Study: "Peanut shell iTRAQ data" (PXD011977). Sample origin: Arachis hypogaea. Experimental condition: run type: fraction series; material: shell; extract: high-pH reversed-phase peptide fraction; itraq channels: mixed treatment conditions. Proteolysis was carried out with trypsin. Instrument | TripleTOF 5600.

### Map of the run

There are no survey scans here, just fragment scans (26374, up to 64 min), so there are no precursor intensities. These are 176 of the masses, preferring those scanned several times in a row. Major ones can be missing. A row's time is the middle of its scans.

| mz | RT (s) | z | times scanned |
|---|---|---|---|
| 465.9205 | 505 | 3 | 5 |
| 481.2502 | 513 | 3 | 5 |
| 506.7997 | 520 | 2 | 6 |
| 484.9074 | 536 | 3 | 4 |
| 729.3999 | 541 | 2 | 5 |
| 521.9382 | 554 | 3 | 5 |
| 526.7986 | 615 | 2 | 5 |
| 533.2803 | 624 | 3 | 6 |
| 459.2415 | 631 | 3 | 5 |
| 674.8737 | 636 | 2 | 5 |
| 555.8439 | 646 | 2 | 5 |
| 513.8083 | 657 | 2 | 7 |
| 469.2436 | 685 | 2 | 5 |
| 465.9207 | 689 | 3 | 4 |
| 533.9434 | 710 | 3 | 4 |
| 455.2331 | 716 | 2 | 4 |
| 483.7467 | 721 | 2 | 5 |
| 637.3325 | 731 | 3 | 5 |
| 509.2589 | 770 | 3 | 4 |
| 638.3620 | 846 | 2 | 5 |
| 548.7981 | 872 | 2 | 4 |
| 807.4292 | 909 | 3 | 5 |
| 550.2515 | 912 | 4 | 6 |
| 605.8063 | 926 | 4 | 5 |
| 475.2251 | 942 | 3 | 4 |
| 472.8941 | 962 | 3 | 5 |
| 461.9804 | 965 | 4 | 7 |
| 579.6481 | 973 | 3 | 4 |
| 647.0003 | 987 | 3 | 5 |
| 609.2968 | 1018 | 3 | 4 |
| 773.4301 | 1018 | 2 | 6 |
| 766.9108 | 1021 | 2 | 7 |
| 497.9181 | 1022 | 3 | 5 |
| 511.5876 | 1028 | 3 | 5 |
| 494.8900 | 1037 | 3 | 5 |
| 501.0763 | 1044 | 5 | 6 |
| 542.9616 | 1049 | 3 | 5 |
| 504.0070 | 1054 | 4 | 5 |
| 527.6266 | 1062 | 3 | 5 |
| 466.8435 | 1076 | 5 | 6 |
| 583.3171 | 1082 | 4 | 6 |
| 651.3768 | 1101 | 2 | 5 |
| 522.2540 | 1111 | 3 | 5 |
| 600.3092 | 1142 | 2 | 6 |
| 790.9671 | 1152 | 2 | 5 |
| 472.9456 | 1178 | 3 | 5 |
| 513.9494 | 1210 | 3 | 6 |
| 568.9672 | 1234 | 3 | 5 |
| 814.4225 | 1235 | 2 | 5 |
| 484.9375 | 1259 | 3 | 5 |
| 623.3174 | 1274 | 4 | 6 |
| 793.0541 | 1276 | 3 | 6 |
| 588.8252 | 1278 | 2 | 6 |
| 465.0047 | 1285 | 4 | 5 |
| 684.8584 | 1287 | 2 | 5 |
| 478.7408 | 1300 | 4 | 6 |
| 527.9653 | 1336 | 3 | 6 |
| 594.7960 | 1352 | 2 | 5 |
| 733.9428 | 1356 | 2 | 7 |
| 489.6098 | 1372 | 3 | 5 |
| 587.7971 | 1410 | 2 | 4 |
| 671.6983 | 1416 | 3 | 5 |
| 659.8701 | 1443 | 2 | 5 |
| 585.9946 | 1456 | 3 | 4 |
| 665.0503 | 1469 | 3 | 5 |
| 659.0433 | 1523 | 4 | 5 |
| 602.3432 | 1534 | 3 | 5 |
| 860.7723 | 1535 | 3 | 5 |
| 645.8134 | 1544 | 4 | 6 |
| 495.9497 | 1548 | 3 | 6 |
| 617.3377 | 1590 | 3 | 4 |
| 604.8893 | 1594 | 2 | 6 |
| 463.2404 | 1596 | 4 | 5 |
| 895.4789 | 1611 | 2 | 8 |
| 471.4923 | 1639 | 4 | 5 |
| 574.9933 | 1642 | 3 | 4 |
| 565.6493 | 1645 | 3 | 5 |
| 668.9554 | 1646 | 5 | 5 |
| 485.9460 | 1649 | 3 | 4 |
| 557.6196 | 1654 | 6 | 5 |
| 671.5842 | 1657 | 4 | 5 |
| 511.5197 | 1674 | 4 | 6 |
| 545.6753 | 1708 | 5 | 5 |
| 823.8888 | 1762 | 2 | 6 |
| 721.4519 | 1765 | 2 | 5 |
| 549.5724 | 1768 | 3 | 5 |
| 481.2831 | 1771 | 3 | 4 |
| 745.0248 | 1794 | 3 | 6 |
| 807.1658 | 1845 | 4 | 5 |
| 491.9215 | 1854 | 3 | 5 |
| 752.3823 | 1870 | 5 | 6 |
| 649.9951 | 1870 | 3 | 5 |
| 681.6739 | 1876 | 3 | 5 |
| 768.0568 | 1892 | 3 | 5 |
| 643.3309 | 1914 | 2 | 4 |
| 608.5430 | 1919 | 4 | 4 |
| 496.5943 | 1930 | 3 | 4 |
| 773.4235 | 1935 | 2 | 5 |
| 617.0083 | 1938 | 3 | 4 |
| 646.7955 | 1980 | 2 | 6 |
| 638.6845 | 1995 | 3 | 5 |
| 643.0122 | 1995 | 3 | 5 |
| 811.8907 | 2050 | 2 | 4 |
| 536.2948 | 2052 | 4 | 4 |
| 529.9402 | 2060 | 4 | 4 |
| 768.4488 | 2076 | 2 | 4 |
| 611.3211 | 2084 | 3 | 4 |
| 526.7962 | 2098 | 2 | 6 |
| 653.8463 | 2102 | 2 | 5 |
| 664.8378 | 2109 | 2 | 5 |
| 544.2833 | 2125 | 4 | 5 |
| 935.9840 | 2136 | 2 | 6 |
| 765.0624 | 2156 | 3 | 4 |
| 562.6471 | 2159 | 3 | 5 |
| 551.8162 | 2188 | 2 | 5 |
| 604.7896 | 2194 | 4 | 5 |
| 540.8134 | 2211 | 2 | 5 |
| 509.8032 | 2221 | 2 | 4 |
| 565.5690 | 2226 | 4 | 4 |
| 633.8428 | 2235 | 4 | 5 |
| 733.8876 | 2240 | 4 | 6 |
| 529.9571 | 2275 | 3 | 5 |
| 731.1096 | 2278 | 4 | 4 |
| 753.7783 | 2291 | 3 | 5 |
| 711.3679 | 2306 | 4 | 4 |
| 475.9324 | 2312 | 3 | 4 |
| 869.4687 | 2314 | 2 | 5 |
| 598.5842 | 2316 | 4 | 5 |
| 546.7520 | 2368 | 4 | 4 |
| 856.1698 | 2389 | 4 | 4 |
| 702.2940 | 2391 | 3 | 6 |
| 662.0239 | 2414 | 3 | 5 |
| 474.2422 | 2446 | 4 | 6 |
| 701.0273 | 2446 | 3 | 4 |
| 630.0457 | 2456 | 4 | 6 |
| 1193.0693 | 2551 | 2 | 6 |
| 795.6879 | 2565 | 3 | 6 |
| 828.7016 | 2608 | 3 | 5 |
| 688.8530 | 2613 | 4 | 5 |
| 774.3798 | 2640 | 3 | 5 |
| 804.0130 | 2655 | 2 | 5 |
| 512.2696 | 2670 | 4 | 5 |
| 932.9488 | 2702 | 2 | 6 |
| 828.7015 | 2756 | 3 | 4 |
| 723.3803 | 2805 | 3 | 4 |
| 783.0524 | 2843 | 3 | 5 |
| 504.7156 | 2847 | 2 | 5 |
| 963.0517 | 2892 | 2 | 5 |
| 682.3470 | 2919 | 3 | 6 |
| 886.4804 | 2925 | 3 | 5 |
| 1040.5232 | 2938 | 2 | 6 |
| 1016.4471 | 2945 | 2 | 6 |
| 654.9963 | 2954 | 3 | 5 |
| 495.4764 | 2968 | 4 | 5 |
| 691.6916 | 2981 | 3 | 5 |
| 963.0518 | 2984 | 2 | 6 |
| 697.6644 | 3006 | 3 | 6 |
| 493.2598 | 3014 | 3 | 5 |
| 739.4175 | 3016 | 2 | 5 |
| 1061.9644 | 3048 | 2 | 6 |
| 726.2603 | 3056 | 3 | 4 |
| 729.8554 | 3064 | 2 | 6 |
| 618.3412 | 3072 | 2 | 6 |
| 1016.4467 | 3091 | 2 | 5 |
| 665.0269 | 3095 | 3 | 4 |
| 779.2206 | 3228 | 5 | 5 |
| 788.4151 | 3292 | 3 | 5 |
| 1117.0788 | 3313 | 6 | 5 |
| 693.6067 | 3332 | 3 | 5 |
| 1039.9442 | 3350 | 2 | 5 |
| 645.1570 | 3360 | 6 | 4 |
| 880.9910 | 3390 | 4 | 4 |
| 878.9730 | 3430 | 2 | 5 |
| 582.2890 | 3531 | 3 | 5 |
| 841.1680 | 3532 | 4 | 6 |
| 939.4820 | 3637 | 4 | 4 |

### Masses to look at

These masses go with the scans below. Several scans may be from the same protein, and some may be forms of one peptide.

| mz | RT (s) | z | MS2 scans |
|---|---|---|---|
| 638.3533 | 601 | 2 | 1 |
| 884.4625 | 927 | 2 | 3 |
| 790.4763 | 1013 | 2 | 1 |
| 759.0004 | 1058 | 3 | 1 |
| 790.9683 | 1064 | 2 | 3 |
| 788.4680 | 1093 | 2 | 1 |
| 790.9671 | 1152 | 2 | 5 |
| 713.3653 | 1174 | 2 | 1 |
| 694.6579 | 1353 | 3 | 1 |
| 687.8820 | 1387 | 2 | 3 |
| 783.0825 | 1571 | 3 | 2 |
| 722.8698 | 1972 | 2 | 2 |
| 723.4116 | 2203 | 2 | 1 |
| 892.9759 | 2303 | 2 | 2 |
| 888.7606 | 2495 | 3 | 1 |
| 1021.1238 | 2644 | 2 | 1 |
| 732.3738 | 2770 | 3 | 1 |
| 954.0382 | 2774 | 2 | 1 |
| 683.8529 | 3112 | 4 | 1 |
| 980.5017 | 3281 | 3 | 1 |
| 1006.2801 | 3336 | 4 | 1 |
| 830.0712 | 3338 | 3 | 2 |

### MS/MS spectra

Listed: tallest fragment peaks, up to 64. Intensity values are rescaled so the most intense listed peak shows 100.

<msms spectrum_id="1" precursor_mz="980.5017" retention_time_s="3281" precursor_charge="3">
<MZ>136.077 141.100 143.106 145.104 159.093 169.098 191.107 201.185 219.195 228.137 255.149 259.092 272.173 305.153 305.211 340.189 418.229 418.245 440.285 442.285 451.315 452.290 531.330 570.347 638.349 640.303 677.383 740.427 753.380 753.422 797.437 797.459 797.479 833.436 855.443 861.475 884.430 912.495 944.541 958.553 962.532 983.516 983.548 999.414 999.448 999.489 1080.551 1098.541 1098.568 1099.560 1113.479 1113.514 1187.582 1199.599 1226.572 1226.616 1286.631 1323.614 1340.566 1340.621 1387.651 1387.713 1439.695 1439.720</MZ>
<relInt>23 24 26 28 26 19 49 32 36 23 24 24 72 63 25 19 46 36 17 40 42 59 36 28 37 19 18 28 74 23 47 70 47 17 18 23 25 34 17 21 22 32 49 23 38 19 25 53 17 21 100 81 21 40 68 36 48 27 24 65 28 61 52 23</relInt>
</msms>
Peak identities: immonium W 159.09; y2-NH3 255.15; y2 272.17; cleaved tag 305.21; int. INVI 440.29; y4 442.29; b2 638.35; y7 740.43; b3 753.38; y8 797.46; b4 884.43; y9 912.50; y10 983.52; b5 999.45; y11-H2O 1080.55; y11 1098.54; b6 1113.51; y12 1199.60; b7 1226.57; y13 1286.63; b8-NH3 1323.61; b8 1340.62; b9 1439.70
Rank 1: (itraq8)-FWDMDNINVITSTDADGGLQGLPR - 99%
Source protein: CTLH domain-containing protein (Ahy_B06g080976, A0A444YJL3)

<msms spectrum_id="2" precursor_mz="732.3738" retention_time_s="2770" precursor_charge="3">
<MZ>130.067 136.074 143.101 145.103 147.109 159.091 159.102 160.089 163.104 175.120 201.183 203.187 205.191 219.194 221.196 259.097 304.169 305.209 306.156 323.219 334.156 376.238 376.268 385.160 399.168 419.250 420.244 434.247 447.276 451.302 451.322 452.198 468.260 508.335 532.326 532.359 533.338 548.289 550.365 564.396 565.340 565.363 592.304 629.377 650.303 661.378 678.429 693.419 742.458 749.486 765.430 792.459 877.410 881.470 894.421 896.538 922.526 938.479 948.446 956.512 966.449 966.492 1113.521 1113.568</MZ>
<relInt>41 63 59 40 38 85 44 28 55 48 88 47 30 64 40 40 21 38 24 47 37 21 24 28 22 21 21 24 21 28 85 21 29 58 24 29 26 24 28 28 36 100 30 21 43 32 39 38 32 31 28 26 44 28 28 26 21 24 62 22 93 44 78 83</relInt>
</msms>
Peak identities: immonium W 159.09; cleaved tag 305.21; b1 434.25; y1 451.32; y2 508.34; y3 565.36; y4 678.43; y5 749.49; b6-H2O 877.41; y14++ 881.47; y6 896.54; b7-H2O 948.45; b7 966.45; b8 1113.52
Rank 1: (itraq8)-EGTESSAFWFALGGK(itraq8) - 99%
Source protein: HP domain-containing protein (Ahy_A06g026783, A0A445CLM5)

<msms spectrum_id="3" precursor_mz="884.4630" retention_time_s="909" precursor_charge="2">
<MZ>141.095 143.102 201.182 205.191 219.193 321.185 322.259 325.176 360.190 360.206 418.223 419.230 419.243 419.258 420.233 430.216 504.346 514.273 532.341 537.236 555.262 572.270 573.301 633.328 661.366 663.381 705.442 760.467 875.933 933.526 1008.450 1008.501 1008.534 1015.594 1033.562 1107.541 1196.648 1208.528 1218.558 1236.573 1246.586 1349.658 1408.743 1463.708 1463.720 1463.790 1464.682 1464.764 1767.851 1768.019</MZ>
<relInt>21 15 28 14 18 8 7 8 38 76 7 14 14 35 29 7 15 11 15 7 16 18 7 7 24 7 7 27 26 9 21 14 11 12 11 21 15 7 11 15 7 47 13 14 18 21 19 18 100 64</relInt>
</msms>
Peak identities: y3 360.21; b1 419.26; a2 504.35; b2 532.34; y5-NH3 555.26; y5 572.27; parent-NH3++ 875.93; y10 1107.54; b8 1196.65; y11-H2O 1218.56; y11 1236.57; y12 1349.66; b10 1408.74
Rank 1: (itraq8)-NLQ(deam)VTATYPDGQR - 20%; or (itraq8)-NLQVTATYPDGQR isolated at M+1 - 10%
Source protein: Legume lectin domain-containing protein (Ahy_A09g041438, A0A445BCR7), if the peptide is right

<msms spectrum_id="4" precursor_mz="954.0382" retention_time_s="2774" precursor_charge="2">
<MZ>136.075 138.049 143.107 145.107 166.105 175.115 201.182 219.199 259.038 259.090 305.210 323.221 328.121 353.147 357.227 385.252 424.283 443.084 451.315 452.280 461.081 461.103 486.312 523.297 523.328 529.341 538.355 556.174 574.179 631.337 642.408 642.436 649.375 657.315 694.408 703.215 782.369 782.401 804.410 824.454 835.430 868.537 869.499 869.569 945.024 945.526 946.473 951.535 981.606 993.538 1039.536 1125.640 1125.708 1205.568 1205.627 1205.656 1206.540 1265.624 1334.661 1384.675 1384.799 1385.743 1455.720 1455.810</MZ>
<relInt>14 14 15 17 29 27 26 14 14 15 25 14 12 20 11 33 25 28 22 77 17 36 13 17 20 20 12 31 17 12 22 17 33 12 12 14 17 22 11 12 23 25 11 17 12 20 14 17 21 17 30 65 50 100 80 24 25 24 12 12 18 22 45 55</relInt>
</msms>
Peak identities: a1 424.28; b1 452.28; b2 523.33; y4 529.34; y5 642.44; b5 782.40; y7 868.54; parent-H2O++ 945.02; parent-NH3++ 945.53; y8 981.61; b8 1039.54; b10 1265.62
Rank 1: (itraq8)-FASGDGSLPELQILR - 99%
Source protein: type I protein arginine methyltransferase (Ahy_A04g020799, A0A445DIK1)

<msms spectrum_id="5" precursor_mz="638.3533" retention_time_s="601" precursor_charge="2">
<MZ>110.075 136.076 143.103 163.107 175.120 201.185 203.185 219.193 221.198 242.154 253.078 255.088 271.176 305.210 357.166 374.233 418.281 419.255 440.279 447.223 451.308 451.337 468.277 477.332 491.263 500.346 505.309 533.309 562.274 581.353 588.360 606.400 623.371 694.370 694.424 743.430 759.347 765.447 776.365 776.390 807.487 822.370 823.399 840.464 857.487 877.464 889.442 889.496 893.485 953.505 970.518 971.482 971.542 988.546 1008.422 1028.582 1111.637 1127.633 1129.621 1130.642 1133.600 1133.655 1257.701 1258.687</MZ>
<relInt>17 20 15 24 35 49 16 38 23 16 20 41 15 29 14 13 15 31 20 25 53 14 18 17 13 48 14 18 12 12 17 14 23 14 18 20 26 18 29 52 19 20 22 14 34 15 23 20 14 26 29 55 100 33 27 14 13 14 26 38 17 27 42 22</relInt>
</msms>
Peak identities: y1 175.12; y2-NH3 271.18; b1 419.26; y4 500.35; a2 505.31; y6 743.43; b4-NH3 759.35; b4 776.39; y7-NH3 840.46; y7 857.49; b6-H2O 970.52; b6 988.55
Rank 1: (itraq8)-NNQDLVLR - 65%
Source protein: Enoyl-CoA hydratase (Ahy_A01g001081, A0A445AWI9), if the peptide is right

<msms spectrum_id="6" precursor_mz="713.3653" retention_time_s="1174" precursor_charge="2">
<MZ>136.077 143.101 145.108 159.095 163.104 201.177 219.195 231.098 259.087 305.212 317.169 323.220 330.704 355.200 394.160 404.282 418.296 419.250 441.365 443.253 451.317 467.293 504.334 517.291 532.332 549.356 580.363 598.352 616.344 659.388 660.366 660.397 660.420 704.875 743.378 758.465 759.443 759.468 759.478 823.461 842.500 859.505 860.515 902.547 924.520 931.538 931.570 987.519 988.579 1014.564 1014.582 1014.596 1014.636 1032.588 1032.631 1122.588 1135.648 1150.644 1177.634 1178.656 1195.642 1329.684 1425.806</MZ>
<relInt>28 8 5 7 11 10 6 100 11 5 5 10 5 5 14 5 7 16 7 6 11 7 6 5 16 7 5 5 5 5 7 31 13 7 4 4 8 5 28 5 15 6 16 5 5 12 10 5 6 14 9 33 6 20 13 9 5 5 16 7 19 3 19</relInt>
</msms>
Peak identities: immonium Y 136.08; y2 231.10; cleaved tag 305.21; y3 394.16; b1 419.25; a2 504.33; b2 532.33; b3 660.40; parent-NH3++ 704.88; b4 759.47; b5-H2O 842.50; b5 860.52; b6 931.54; b7-H2O 1014.58; b7 1032.59; b8-H2O 1177.63; b8-NH3 1178.66; b8 1195.64
Rank 1: (itraq8)-NLQVTATYPD - 99%
Source protein: Legume lectin domain-containing protein (Ahy_A09g041438, A0A445BCR7)

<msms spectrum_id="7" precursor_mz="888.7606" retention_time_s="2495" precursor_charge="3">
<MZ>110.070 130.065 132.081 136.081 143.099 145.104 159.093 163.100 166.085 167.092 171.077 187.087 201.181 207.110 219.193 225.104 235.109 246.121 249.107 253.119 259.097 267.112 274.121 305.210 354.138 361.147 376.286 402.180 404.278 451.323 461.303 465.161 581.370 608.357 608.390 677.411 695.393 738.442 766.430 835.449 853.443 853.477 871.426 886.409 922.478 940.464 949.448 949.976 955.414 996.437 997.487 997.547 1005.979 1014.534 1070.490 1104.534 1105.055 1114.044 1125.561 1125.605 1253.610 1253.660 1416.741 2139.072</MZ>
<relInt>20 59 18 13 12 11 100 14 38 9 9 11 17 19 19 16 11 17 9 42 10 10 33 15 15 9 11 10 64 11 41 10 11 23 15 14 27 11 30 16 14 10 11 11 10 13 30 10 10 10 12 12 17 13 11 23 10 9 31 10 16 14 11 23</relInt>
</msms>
Peak identities: immonium H 110.07; immonium W 159.09; y1 166.09; y2-H2O 235.11; y2 253.12; cleaved tag 305.21; int. SHE 354.14; int. SWS 361.15; a1 376.29; b1 404.28; b2 461.30; b4 695.39; a5 738.44; b5 766.43; b6-H2O 835.45; b6 853.48; b7-H2O 922.48; b15-H2O++ 940.46; b15++ 949.45; b16-NH3++ 997.49; b16++ 1005.98; b18-H2O++ 1104.53; b9 1125.61; b10 1253.66; b17 2139.07
Rank 1: (itraq8)-VGFSASSGQQYQSHELQSWSF - 99%
Source protein: Legume lectin domain-containing protein (Ahy_A09g041438, A0A445BCR7)

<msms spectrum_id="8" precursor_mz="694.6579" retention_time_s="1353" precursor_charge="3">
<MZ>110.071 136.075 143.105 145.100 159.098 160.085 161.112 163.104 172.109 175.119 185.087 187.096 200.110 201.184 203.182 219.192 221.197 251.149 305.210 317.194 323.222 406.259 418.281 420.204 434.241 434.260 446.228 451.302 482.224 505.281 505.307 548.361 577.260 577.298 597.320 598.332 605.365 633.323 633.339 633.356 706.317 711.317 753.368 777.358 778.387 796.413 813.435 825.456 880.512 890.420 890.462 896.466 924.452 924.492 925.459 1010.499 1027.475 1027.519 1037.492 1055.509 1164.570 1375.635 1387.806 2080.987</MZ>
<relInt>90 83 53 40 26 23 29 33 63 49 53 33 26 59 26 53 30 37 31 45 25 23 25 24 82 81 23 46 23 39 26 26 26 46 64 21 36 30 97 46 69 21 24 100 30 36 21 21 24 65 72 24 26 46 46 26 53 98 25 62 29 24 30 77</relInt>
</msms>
Peak identities: immonium H 110.07; immonium Y 136.08; y3++ 159.10; y1 175.12; cleaved tag 305.21; y3 317.19; a1 406.26; b1 434.26; y4 446.23; a3 605.37; b3 633.36; y6 706.32; b10++ 753.37; y7 777.36; b4 796.41; y9 1027.52; b6-H2O 1037.49; b6 1055.51
Rank 1: (itraq8)-EAQYQMHLAEMEAAR - 99%
Source protein: ABC transporter domain-containing protein (Ahy_A09g046760, A0A445BQQ8)

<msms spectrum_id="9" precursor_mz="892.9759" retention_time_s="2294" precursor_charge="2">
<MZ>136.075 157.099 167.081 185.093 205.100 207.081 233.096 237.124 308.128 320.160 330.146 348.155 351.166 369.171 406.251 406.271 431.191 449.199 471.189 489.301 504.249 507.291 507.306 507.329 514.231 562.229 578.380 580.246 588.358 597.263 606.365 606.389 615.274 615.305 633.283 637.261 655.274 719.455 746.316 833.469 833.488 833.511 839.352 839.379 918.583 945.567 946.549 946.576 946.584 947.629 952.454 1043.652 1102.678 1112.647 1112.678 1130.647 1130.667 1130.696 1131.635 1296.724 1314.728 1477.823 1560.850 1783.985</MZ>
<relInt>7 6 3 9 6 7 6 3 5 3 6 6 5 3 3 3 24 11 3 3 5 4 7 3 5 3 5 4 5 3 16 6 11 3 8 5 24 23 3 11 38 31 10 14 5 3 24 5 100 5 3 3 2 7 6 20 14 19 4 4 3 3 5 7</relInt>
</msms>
Peak identities: immonium Y 136.08; int. PS-H2O 167.08; int. PS 185.09; int. TM-CO 205.10; y2 207.08; int. TM 233.10; y3 308.13; int. PSY-H2O 330.15; int. PSY 348.16; int. PSYT 449.20; y4 471.19; b2-H2O 489.30; b2 507.31; a3 578.38; int. PSYTM 580.25; b3-H2O 588.36; b3 606.37; int. PSPSYT 633.28; y6-H2O 637.26; y6 655.27; b4 719.46; b5 833.51; y8 839.35; b6 946.58; y9 952.45; b7 1043.65; a8 1102.68; b8-H2O 1112.65; b8 1130.67; b10-H2O 1296.72; b11 1477.82; b12-H2O 1560.85
Rank 1: (itraq8)-TTVINLPSPSYTMG - 99%
Source protein: NADP-dependent glyceraldehyde-3-phosphate dehydrogenase (Ahy_B01g055207, A0A445AVK1)

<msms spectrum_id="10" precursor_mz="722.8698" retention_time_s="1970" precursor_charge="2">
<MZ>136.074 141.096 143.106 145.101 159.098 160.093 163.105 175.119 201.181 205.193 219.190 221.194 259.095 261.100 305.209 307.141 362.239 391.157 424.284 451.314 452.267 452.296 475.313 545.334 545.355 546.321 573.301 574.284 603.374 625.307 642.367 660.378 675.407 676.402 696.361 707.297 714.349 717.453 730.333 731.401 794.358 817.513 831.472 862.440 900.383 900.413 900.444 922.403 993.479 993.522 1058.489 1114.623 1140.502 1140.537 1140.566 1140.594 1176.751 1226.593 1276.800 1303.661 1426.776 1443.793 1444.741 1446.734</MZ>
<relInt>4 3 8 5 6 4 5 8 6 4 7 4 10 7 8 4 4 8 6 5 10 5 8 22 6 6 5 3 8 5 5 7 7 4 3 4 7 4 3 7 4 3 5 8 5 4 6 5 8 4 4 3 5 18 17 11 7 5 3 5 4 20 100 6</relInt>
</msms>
Peak identities: y1 175.12; cleaved tag 305.21; a1 424.28; y5 545.33; y6-H2O 642.37; y6 660.38; b3-H2O 696.36; b3 714.35; y7 731.40; y8 862.44; b5 900.41; y9 993.48; b7 1058.49
Rank 1: (itraq8)-FMMAN(deam)GTLVR - 98%
Source protein: Guanosine nucleotide diphosphate dissociation inhibitor (Ahy_A03g010704, A0A445DN92)

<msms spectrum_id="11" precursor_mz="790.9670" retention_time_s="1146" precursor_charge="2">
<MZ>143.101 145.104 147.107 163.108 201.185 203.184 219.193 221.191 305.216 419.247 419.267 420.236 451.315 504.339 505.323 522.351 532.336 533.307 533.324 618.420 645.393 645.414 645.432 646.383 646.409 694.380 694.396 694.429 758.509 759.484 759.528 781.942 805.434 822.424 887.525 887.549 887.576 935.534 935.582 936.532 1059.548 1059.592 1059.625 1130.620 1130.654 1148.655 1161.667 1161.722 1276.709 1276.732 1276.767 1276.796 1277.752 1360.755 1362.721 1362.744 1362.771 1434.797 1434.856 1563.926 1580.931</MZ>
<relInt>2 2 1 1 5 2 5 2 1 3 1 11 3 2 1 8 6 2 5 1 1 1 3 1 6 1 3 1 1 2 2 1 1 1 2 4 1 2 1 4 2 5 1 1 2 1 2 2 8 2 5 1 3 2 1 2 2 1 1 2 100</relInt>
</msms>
Peak identities: b1 420.24; y1 451.32; y2-H2O 504.34; a2 505.32; y2 522.35; b2 533.32; a3 618.42; b3 646.41; y4 694.40; b4 759.48; y5-NH3 805.43; b5 887.55; y6 935.53; b7 1059.59; b8 1130.62; y8 1161.72; parent 1580.93
Rank 1: (itraq8)-N(deam)LILQGDAK(itraq8) - 98%
Source protein: Legume lectin domain-containing protein (Ahy_A09g041438, A0A445BCR7)

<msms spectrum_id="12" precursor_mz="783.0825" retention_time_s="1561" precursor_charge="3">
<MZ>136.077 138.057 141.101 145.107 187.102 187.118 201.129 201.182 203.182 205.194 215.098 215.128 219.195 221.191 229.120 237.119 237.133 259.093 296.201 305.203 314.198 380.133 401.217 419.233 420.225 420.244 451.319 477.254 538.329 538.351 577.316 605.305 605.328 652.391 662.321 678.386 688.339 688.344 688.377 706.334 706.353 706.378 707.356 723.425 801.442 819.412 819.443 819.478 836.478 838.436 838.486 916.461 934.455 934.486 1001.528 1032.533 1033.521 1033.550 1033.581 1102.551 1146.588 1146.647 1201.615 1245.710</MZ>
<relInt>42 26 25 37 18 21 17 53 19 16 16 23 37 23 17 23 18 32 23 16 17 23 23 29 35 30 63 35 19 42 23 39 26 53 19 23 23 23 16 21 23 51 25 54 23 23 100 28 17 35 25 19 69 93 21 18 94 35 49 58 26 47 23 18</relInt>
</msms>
Peak identities: immonium Y 136.08; int. LN(deam) 229.12; b1 420.24; y1 451.32; b2 477.25; y2 538.35; a3 577.32; b3 605.33; y3 652.39; b4-H2O 688.34; b4 706.38; y4 723.43; b5-H2O 801.44; b5 819.44; b6-H2O 916.46; b6 934.49; y6 1001.53; b7 1033.55; y7 1102.55; b8 1146.65; y8 1201.62; b9 1245.71
Rank 1: (itraq8)-DGQTLN(deam)VLVTYDANSK(itraq8) - 99%
Source protein: Legume lectin domain-containing protein (Ahy_A09g041438, A0A445BCR7)

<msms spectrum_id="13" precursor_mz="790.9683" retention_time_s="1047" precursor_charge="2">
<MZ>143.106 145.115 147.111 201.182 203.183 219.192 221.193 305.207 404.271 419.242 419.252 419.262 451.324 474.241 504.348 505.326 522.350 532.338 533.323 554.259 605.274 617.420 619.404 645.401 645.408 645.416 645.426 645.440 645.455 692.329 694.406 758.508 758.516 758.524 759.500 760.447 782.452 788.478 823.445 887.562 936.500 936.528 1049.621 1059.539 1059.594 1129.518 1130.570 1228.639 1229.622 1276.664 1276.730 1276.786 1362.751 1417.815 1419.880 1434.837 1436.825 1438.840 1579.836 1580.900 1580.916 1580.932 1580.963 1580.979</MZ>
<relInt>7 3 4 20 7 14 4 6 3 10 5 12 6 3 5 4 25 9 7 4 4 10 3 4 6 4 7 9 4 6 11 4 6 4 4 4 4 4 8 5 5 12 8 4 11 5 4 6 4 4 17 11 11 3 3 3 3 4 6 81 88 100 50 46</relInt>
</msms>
The same precursor as scan 11, but 2 min earlier. A modification may sit on another residue here, which would move the fragments between the two sites. Shared peaks include that scan's b5, b7, y1, y2 and y4.
Peak identities: b1 419.25; y1 451.32; a2 504.35; y2-NH3 505.33; y2 522.35; b2 532.34; a3 617.42; b3 645.43; y4 694.41; b4 758.51; parent-NH3++ 782.45; y5 823.45; b5 887.56; y6 936.53; y7 1049.62; b7 1059.59
Rank 1: (itraq8)-NLILQ(deam)GDAK(itraq8) - 99%
Source protein: Legume lectin domain-containing protein (Ahy_A09g041438, A0A445BCR7)

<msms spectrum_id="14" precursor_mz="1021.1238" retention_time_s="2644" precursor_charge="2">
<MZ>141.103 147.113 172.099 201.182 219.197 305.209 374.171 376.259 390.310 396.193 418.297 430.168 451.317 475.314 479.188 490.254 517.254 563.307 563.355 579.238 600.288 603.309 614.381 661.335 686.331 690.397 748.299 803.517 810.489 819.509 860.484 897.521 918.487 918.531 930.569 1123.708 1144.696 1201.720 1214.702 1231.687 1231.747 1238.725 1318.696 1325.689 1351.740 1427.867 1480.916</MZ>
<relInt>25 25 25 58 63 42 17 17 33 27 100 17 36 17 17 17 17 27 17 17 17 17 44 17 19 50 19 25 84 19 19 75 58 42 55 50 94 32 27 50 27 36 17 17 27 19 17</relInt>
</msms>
Peak identities: cleaved tag 305.21; b1 418.30; b2 475.31; y2 614.38; b4 690.40; y4 810.49; y5 897.52; b6 918.53; b12++ 930.57; y7 1123.71; b8 1144.70; b9-NH3 1214.70; y8 1238.73; b11 1427.87
Rank 1: (itraq8)-LGSQLDILSPVK(itraq8)Y - 99%
Source protein: 60S ribosomal protein (Ahy_B02g060505, A0A445AIM2)

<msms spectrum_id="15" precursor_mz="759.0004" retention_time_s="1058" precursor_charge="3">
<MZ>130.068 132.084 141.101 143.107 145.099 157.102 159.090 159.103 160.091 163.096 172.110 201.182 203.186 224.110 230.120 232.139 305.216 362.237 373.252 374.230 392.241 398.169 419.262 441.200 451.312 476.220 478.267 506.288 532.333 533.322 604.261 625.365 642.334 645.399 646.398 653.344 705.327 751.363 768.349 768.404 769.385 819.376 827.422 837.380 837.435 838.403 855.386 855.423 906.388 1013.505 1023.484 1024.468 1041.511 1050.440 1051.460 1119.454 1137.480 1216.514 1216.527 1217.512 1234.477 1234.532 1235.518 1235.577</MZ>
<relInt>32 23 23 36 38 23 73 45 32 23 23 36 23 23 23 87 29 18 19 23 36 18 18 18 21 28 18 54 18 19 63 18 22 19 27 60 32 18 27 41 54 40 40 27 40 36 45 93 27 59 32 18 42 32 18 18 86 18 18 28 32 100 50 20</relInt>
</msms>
Peak identities: immonium W 159.09; y2 232.14; b1 392.24; b2 506.29; y6 604.26; a3 625.37; b3 653.34; y7 705.33; b4-NH3 751.36; a5 827.42; b5-NH3 838.40; b5 855.42; y9 906.39; a6 1013.51; b6-H2O 1023.48; b6-NH3 1024.47; b6 1041.51; y11 1050.44; y12-H2O 1119.45; y12 1137.48; y13-H2O 1216.51; y13-NH3 1217.51; y13 1234.53
Rank 1: (itraq8)-SNFDSWPSGSSNTGAEDGR - 99%
Source protein: HP domain-containing protein (Ahy_A06g026783, A0A445CLM5)

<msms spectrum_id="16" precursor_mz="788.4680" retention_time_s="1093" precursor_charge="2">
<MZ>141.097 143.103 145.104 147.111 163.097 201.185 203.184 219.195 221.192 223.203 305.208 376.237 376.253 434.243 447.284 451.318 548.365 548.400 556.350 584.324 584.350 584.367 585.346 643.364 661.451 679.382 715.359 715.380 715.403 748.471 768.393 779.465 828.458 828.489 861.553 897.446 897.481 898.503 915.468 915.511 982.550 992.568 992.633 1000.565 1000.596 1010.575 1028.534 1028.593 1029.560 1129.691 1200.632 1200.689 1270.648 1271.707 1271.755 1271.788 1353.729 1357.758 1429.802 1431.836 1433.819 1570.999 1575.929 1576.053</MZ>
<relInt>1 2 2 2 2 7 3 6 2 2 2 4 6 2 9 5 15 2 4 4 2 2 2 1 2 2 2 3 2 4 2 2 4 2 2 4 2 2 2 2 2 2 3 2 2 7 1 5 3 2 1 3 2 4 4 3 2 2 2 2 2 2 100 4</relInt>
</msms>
Peak identities: b1 376.25; b2 447.28; y1 451.32; y2 548.37; a3 556.35; b3 584.35; y3 661.45; b4 715.38; parent-H2O++ 779.47; b5 828.46; b6-H2O 897.48; b6 915.51; b7-H2O 1010.58; b7 1028.59; y7 1129.69; y8 1200.69
Rank 1: (itraq8)-AAHMLSLPK(itraq8) - 99%
Source protein: Aldehyde dehydrogenase domain-containing protein (Ahy_B01g056972, A0A445B037)

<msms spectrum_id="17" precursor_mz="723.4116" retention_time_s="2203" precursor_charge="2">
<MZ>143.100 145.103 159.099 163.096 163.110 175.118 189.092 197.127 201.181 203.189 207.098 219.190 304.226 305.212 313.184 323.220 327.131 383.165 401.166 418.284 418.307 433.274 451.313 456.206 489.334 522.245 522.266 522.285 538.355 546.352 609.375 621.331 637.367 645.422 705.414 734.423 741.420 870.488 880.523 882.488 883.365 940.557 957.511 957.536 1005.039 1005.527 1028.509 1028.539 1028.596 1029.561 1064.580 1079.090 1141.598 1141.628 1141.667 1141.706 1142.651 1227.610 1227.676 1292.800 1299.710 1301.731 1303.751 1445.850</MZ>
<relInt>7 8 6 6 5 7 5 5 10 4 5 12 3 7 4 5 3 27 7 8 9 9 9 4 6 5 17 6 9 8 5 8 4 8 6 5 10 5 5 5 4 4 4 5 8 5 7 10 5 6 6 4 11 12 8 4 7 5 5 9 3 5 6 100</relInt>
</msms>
Peak identities: y1 175.12; cleaved tag 305.21; b2 489.33; b4 705.41; y7 870.49; y8 957.51; y9 1028.54
Rank 1: (itraq8)-IASEWAPVIR - 90%
Source protein: N-acyl-aliphatic-L-amino acid amidohydrolase (Ahy_B10g103540, A0A444X3R1)
Further peaks fit a co-eluting peptide: (itraq8)-QLVASGK(itraq8)PDNFGGEFLVPSYR (4+), giving y4 522.27; b2 546.35; y5 621.33; b3 645.42; y6 734.42

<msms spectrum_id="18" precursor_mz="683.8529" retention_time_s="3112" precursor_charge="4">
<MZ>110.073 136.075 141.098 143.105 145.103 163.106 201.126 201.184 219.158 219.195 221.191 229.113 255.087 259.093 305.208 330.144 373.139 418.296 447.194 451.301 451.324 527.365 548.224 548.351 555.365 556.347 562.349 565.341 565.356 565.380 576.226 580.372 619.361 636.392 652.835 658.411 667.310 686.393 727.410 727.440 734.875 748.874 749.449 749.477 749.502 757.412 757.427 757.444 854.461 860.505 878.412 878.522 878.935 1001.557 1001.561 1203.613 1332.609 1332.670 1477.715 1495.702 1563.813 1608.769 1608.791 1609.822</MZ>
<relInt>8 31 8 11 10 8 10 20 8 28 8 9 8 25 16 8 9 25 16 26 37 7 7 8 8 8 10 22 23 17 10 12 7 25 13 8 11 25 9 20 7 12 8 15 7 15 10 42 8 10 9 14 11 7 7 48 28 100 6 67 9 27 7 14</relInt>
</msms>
Peak identities: immonium H 110.07; immonium Y 136.08; b1 418.30; y1 451.32; a2 527.37; b2 555.37; y2 565.36; int. PFSDE 576.23; y3-NH3 619.36; y3 636.39; a3 658.41; b3 686.39; y4 749.48; b4 757.43; y5-H2O 860.51; y5 878.52; b6 1001.56; b8 1203.61; b9 1332.67; b10-H2O 1477.72; b10 1495.70; b11 1608.79
Rank 1: (itraq8)-IHMAPFSDEYLFVEIANK(itraq8) - 99%
Source protein: type I protein arginine methyltransferase (Ahy_A04g020799, A0A445DIK1)

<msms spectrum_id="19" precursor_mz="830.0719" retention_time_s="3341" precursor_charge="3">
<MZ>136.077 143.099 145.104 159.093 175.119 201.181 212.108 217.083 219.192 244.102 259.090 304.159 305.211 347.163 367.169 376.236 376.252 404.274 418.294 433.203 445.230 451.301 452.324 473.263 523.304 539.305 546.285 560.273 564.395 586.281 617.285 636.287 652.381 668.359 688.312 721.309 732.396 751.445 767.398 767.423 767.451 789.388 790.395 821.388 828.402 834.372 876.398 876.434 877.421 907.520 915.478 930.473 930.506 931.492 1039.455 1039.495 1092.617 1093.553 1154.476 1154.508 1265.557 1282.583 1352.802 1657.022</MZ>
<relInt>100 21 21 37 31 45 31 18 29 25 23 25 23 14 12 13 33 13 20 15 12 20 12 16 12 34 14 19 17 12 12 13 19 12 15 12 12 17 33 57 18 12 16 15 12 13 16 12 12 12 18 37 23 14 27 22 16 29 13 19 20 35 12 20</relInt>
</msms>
Peak identities: immonium Y 136.08; immonium W 159.09; y1 175.12; y2 304.16; cleaved tag 305.21; b1 376.25; y3 433.20; b2 539.31; y4 546.29; b4 767.42; y6 789.39; y7 876.43; b5 930.47; y8 1039.50; b6 1093.55; y9 1154.51; y10-NH3 1265.56; y10 1282.58
Rank 1: (itraq8)-AYLDYYLQDYSGWLEER - 99%
Source protein: Tetraspanin-3 (Ahy_B03g068474, A0A445A9Z5)

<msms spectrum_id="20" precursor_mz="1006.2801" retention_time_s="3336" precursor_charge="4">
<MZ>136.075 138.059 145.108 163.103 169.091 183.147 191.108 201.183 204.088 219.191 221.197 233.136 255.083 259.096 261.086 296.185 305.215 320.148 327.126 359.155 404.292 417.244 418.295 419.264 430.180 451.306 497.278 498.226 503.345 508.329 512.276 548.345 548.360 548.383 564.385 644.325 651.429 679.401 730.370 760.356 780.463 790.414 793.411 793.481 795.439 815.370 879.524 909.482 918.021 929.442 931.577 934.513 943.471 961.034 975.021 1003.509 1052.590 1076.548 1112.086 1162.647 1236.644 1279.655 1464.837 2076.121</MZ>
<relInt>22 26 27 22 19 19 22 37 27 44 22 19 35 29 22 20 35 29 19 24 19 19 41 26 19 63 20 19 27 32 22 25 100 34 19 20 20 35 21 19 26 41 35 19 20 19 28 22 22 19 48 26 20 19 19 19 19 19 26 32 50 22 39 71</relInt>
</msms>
Peak identities: y1 451.31; b2 503.35; y2 548.36; y3 679.40; b12++ 790.41; b6 931.58; b18++ 1112.09; b19++ 1162.65; y9 1236.64; b11 1464.84; b17 2076.12
Rank 1: (itraq8)-VVLSLDPLHADDPSALQFTMEMAGTDAVNMPK(itraq8) - 90%
Source protein: Uncharacterized protein (Ahy_A08g037583, A0A445BRA4)

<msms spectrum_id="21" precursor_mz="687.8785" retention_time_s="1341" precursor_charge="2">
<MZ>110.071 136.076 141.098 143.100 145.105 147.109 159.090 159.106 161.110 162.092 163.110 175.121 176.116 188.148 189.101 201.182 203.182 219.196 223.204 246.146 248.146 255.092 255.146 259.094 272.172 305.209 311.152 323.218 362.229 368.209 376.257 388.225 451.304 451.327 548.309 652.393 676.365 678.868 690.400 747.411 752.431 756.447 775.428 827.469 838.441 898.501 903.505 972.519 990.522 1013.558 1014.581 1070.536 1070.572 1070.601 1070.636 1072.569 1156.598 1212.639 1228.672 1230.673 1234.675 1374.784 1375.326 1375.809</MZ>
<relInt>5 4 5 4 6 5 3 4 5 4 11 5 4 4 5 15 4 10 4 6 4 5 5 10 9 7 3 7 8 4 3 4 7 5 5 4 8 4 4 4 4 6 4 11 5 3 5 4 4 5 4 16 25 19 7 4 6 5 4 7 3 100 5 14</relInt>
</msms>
Peak identities: immonium W 159.09; y1 175.12; y2-NH3 255.15; y2 272.17; cleaved tag 305.21; b1 362.23; b2 548.31; b4 676.37; y7 756.45; b5 775.43; y8 827.47; b6 903.51; b7-H2O 972.52; b7 990.52; y9 1013.56
Rank 1: (itraq8)-GWAGVQSIPR - 99%
Source protein: Uncharacterized protein (Ahy_A07g033223, A0A445C8N2)

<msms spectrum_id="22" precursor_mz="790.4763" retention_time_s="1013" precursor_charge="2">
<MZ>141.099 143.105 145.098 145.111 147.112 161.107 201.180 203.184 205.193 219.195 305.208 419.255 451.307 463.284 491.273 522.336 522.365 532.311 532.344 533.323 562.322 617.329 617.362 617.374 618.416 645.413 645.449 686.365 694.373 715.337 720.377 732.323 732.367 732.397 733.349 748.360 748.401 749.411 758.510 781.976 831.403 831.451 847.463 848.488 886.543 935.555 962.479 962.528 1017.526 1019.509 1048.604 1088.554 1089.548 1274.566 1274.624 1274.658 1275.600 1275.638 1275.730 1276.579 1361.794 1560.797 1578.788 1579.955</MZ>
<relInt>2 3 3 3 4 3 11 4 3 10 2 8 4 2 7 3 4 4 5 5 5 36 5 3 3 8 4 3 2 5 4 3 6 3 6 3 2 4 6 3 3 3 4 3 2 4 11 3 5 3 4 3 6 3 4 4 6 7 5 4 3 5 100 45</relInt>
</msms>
Compared with scan 11, this peptide measures about 0.98 Da lighter. The peaks in common include that scan's y6. Shifted by that mass: that scan's b1 to 419.26, b2 to 532.34, b3 to 645.41, b4 to 758.51.
Peak identities: b1 419.26; y2 522.37; b2 532.34; b3 645.41; b4 758.51; parent-NH3++ 781.98; y6 935.56
Rank 1: (itraq8)-NLILQGDAK(itraq8) - 90%
Source protein: Legume lectin domain-containing protein (Ahy_A09g041438, A0A445BCR7)

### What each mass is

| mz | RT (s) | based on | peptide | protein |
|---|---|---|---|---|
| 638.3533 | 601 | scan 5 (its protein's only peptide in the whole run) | (itraq8)-NNQDLVLR (uncertain) | Enoyl-CoA hydratase (A0A445AWI9), if the peptide is right (rests on one peptide) |
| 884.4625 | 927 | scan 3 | (itraq8)-NLQ(deam)VTATYPDGQR (only a guess) | Legume lectin domain-containing protein (A0A445BCR7), if the peptide is right |
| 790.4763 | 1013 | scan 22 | (itraq8)-NLILQGDAK(itraq8) | Legume lectin domain-containing protein (A0A445BCR7) |
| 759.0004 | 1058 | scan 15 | (itraq8)-SNFDSWPSGSSNTGAEDGR | HP domain-containing protein (A0A445CLM5) |
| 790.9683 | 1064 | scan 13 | (itraq8)-NLILQ(deam)GDAK(itraq8) | Legume lectin domain-containing protein (A0A445BCR7) |
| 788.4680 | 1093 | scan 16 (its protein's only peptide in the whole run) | (itraq8)-AAHMLSLPK(itraq8) | Aldehyde dehydrogenase domain-containing protein (A0A445B037) (rests on one peptide) |
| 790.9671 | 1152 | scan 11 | (itraq8)-N(deam)LILQGDAK(itraq8) | Legume lectin domain-containing protein (A0A445BCR7) |
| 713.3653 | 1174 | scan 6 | (itraq8)-NLQVTATYPD | Legume lectin domain-containing protein (A0A445BCR7) |
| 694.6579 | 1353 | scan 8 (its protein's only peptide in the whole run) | (itraq8)-EAQYQMHLAEMEAAR | ABC transporter domain-containing protein (A0A445BQQ8) (rests on one peptide) |
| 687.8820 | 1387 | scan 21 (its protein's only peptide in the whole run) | (itraq8)-GWAGVQSIPR | Uncharacterized protein (A0A445C8N2) (rests on one peptide) |
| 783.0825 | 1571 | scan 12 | (itraq8)-DGQTLN(deam)VLVTYDANSK(itraq8) | Legume lectin domain-containing protein (A0A445BCR7) |
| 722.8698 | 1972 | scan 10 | (itraq8)-FMMAN(deam)GTLVR | Guanosine nucleotide diphosphate dissociation inhibitor (A0A445DN92) |
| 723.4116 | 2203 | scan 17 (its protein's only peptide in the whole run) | (itraq8)-IASEWAPVIR | N-acyl-aliphatic-L-amino acid amidohydrolase (A0A444X3R1) (rests on one peptide) |
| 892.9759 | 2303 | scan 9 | (itraq8)-TTVINLPSPSYTMG | NADP-dependent glyceraldehyde-3-phosphate dehydrogenase (A0A445AVK1) |
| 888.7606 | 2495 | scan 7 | (itraq8)-VGFSASSGQQYQSHELQSWSF | Legume lectin domain-containing protein (A0A445BCR7) |
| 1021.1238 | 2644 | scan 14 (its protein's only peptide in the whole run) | (itraq8)-LGSQLDILSPVK(itraq8)Y | 60S ribosomal protein (A0A445AIM2) (rests on one peptide) |
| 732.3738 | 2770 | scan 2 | (itraq8)-EGTESSAFWFALGGK(itraq8) | HP domain-containing protein (A0A445CLM5) |
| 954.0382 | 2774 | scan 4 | (itraq8)-FASGDGSLPELQILR | type I protein arginine methyltransferase (A0A445DIK1) |
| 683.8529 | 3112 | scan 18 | (itraq8)-IHMAPFSDEYLFVEIANK(itraq8) | type I protein arginine methyltransferase (A0A445DIK1) |
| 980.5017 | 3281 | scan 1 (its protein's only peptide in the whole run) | (itraq8)-FWDMDNINVITSTDADGGLQGLPR | CTLH domain-containing protein (A0A444YJL3) (rests on one peptide) |
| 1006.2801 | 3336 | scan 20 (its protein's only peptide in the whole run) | (itraq8)-VVLSLDPLHADDPSALQFTMEMAGTDAVNMPK(itraq8) | Uncharacterized protein (A0A445BRA4) (rests on one peptide) |
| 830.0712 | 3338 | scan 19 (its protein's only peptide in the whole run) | (itraq8)-AYLDYYLQDYSGWLEER | Tetraspanin-3 (A0A445A9Z5) (rests on one peptide) |

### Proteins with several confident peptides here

- Scans 2 and 15: 2 peptides of HP domain-containing protein (Ahy_A06g026783, A0A445CLM5). These scans cover residues 324-342 and 578-592 of its 967 residues.
- Scans 4 and 18: 2 peptides of type I protein arginine methyltransferase (Ahy_A04g020799, A0A445DIK1). These scans cover residues 45-59 and 303-320 of its 550 residues.
- Scans 6, 7, 11, 12, 13 and 22: 4 peptides of Legume lectin domain-containing protein (Ahy_A09g041438, A0A445BCR7). These scans cover residues 45-53, 195-220 and 242-262 of its 281 residues. Scan 3 may belong here too.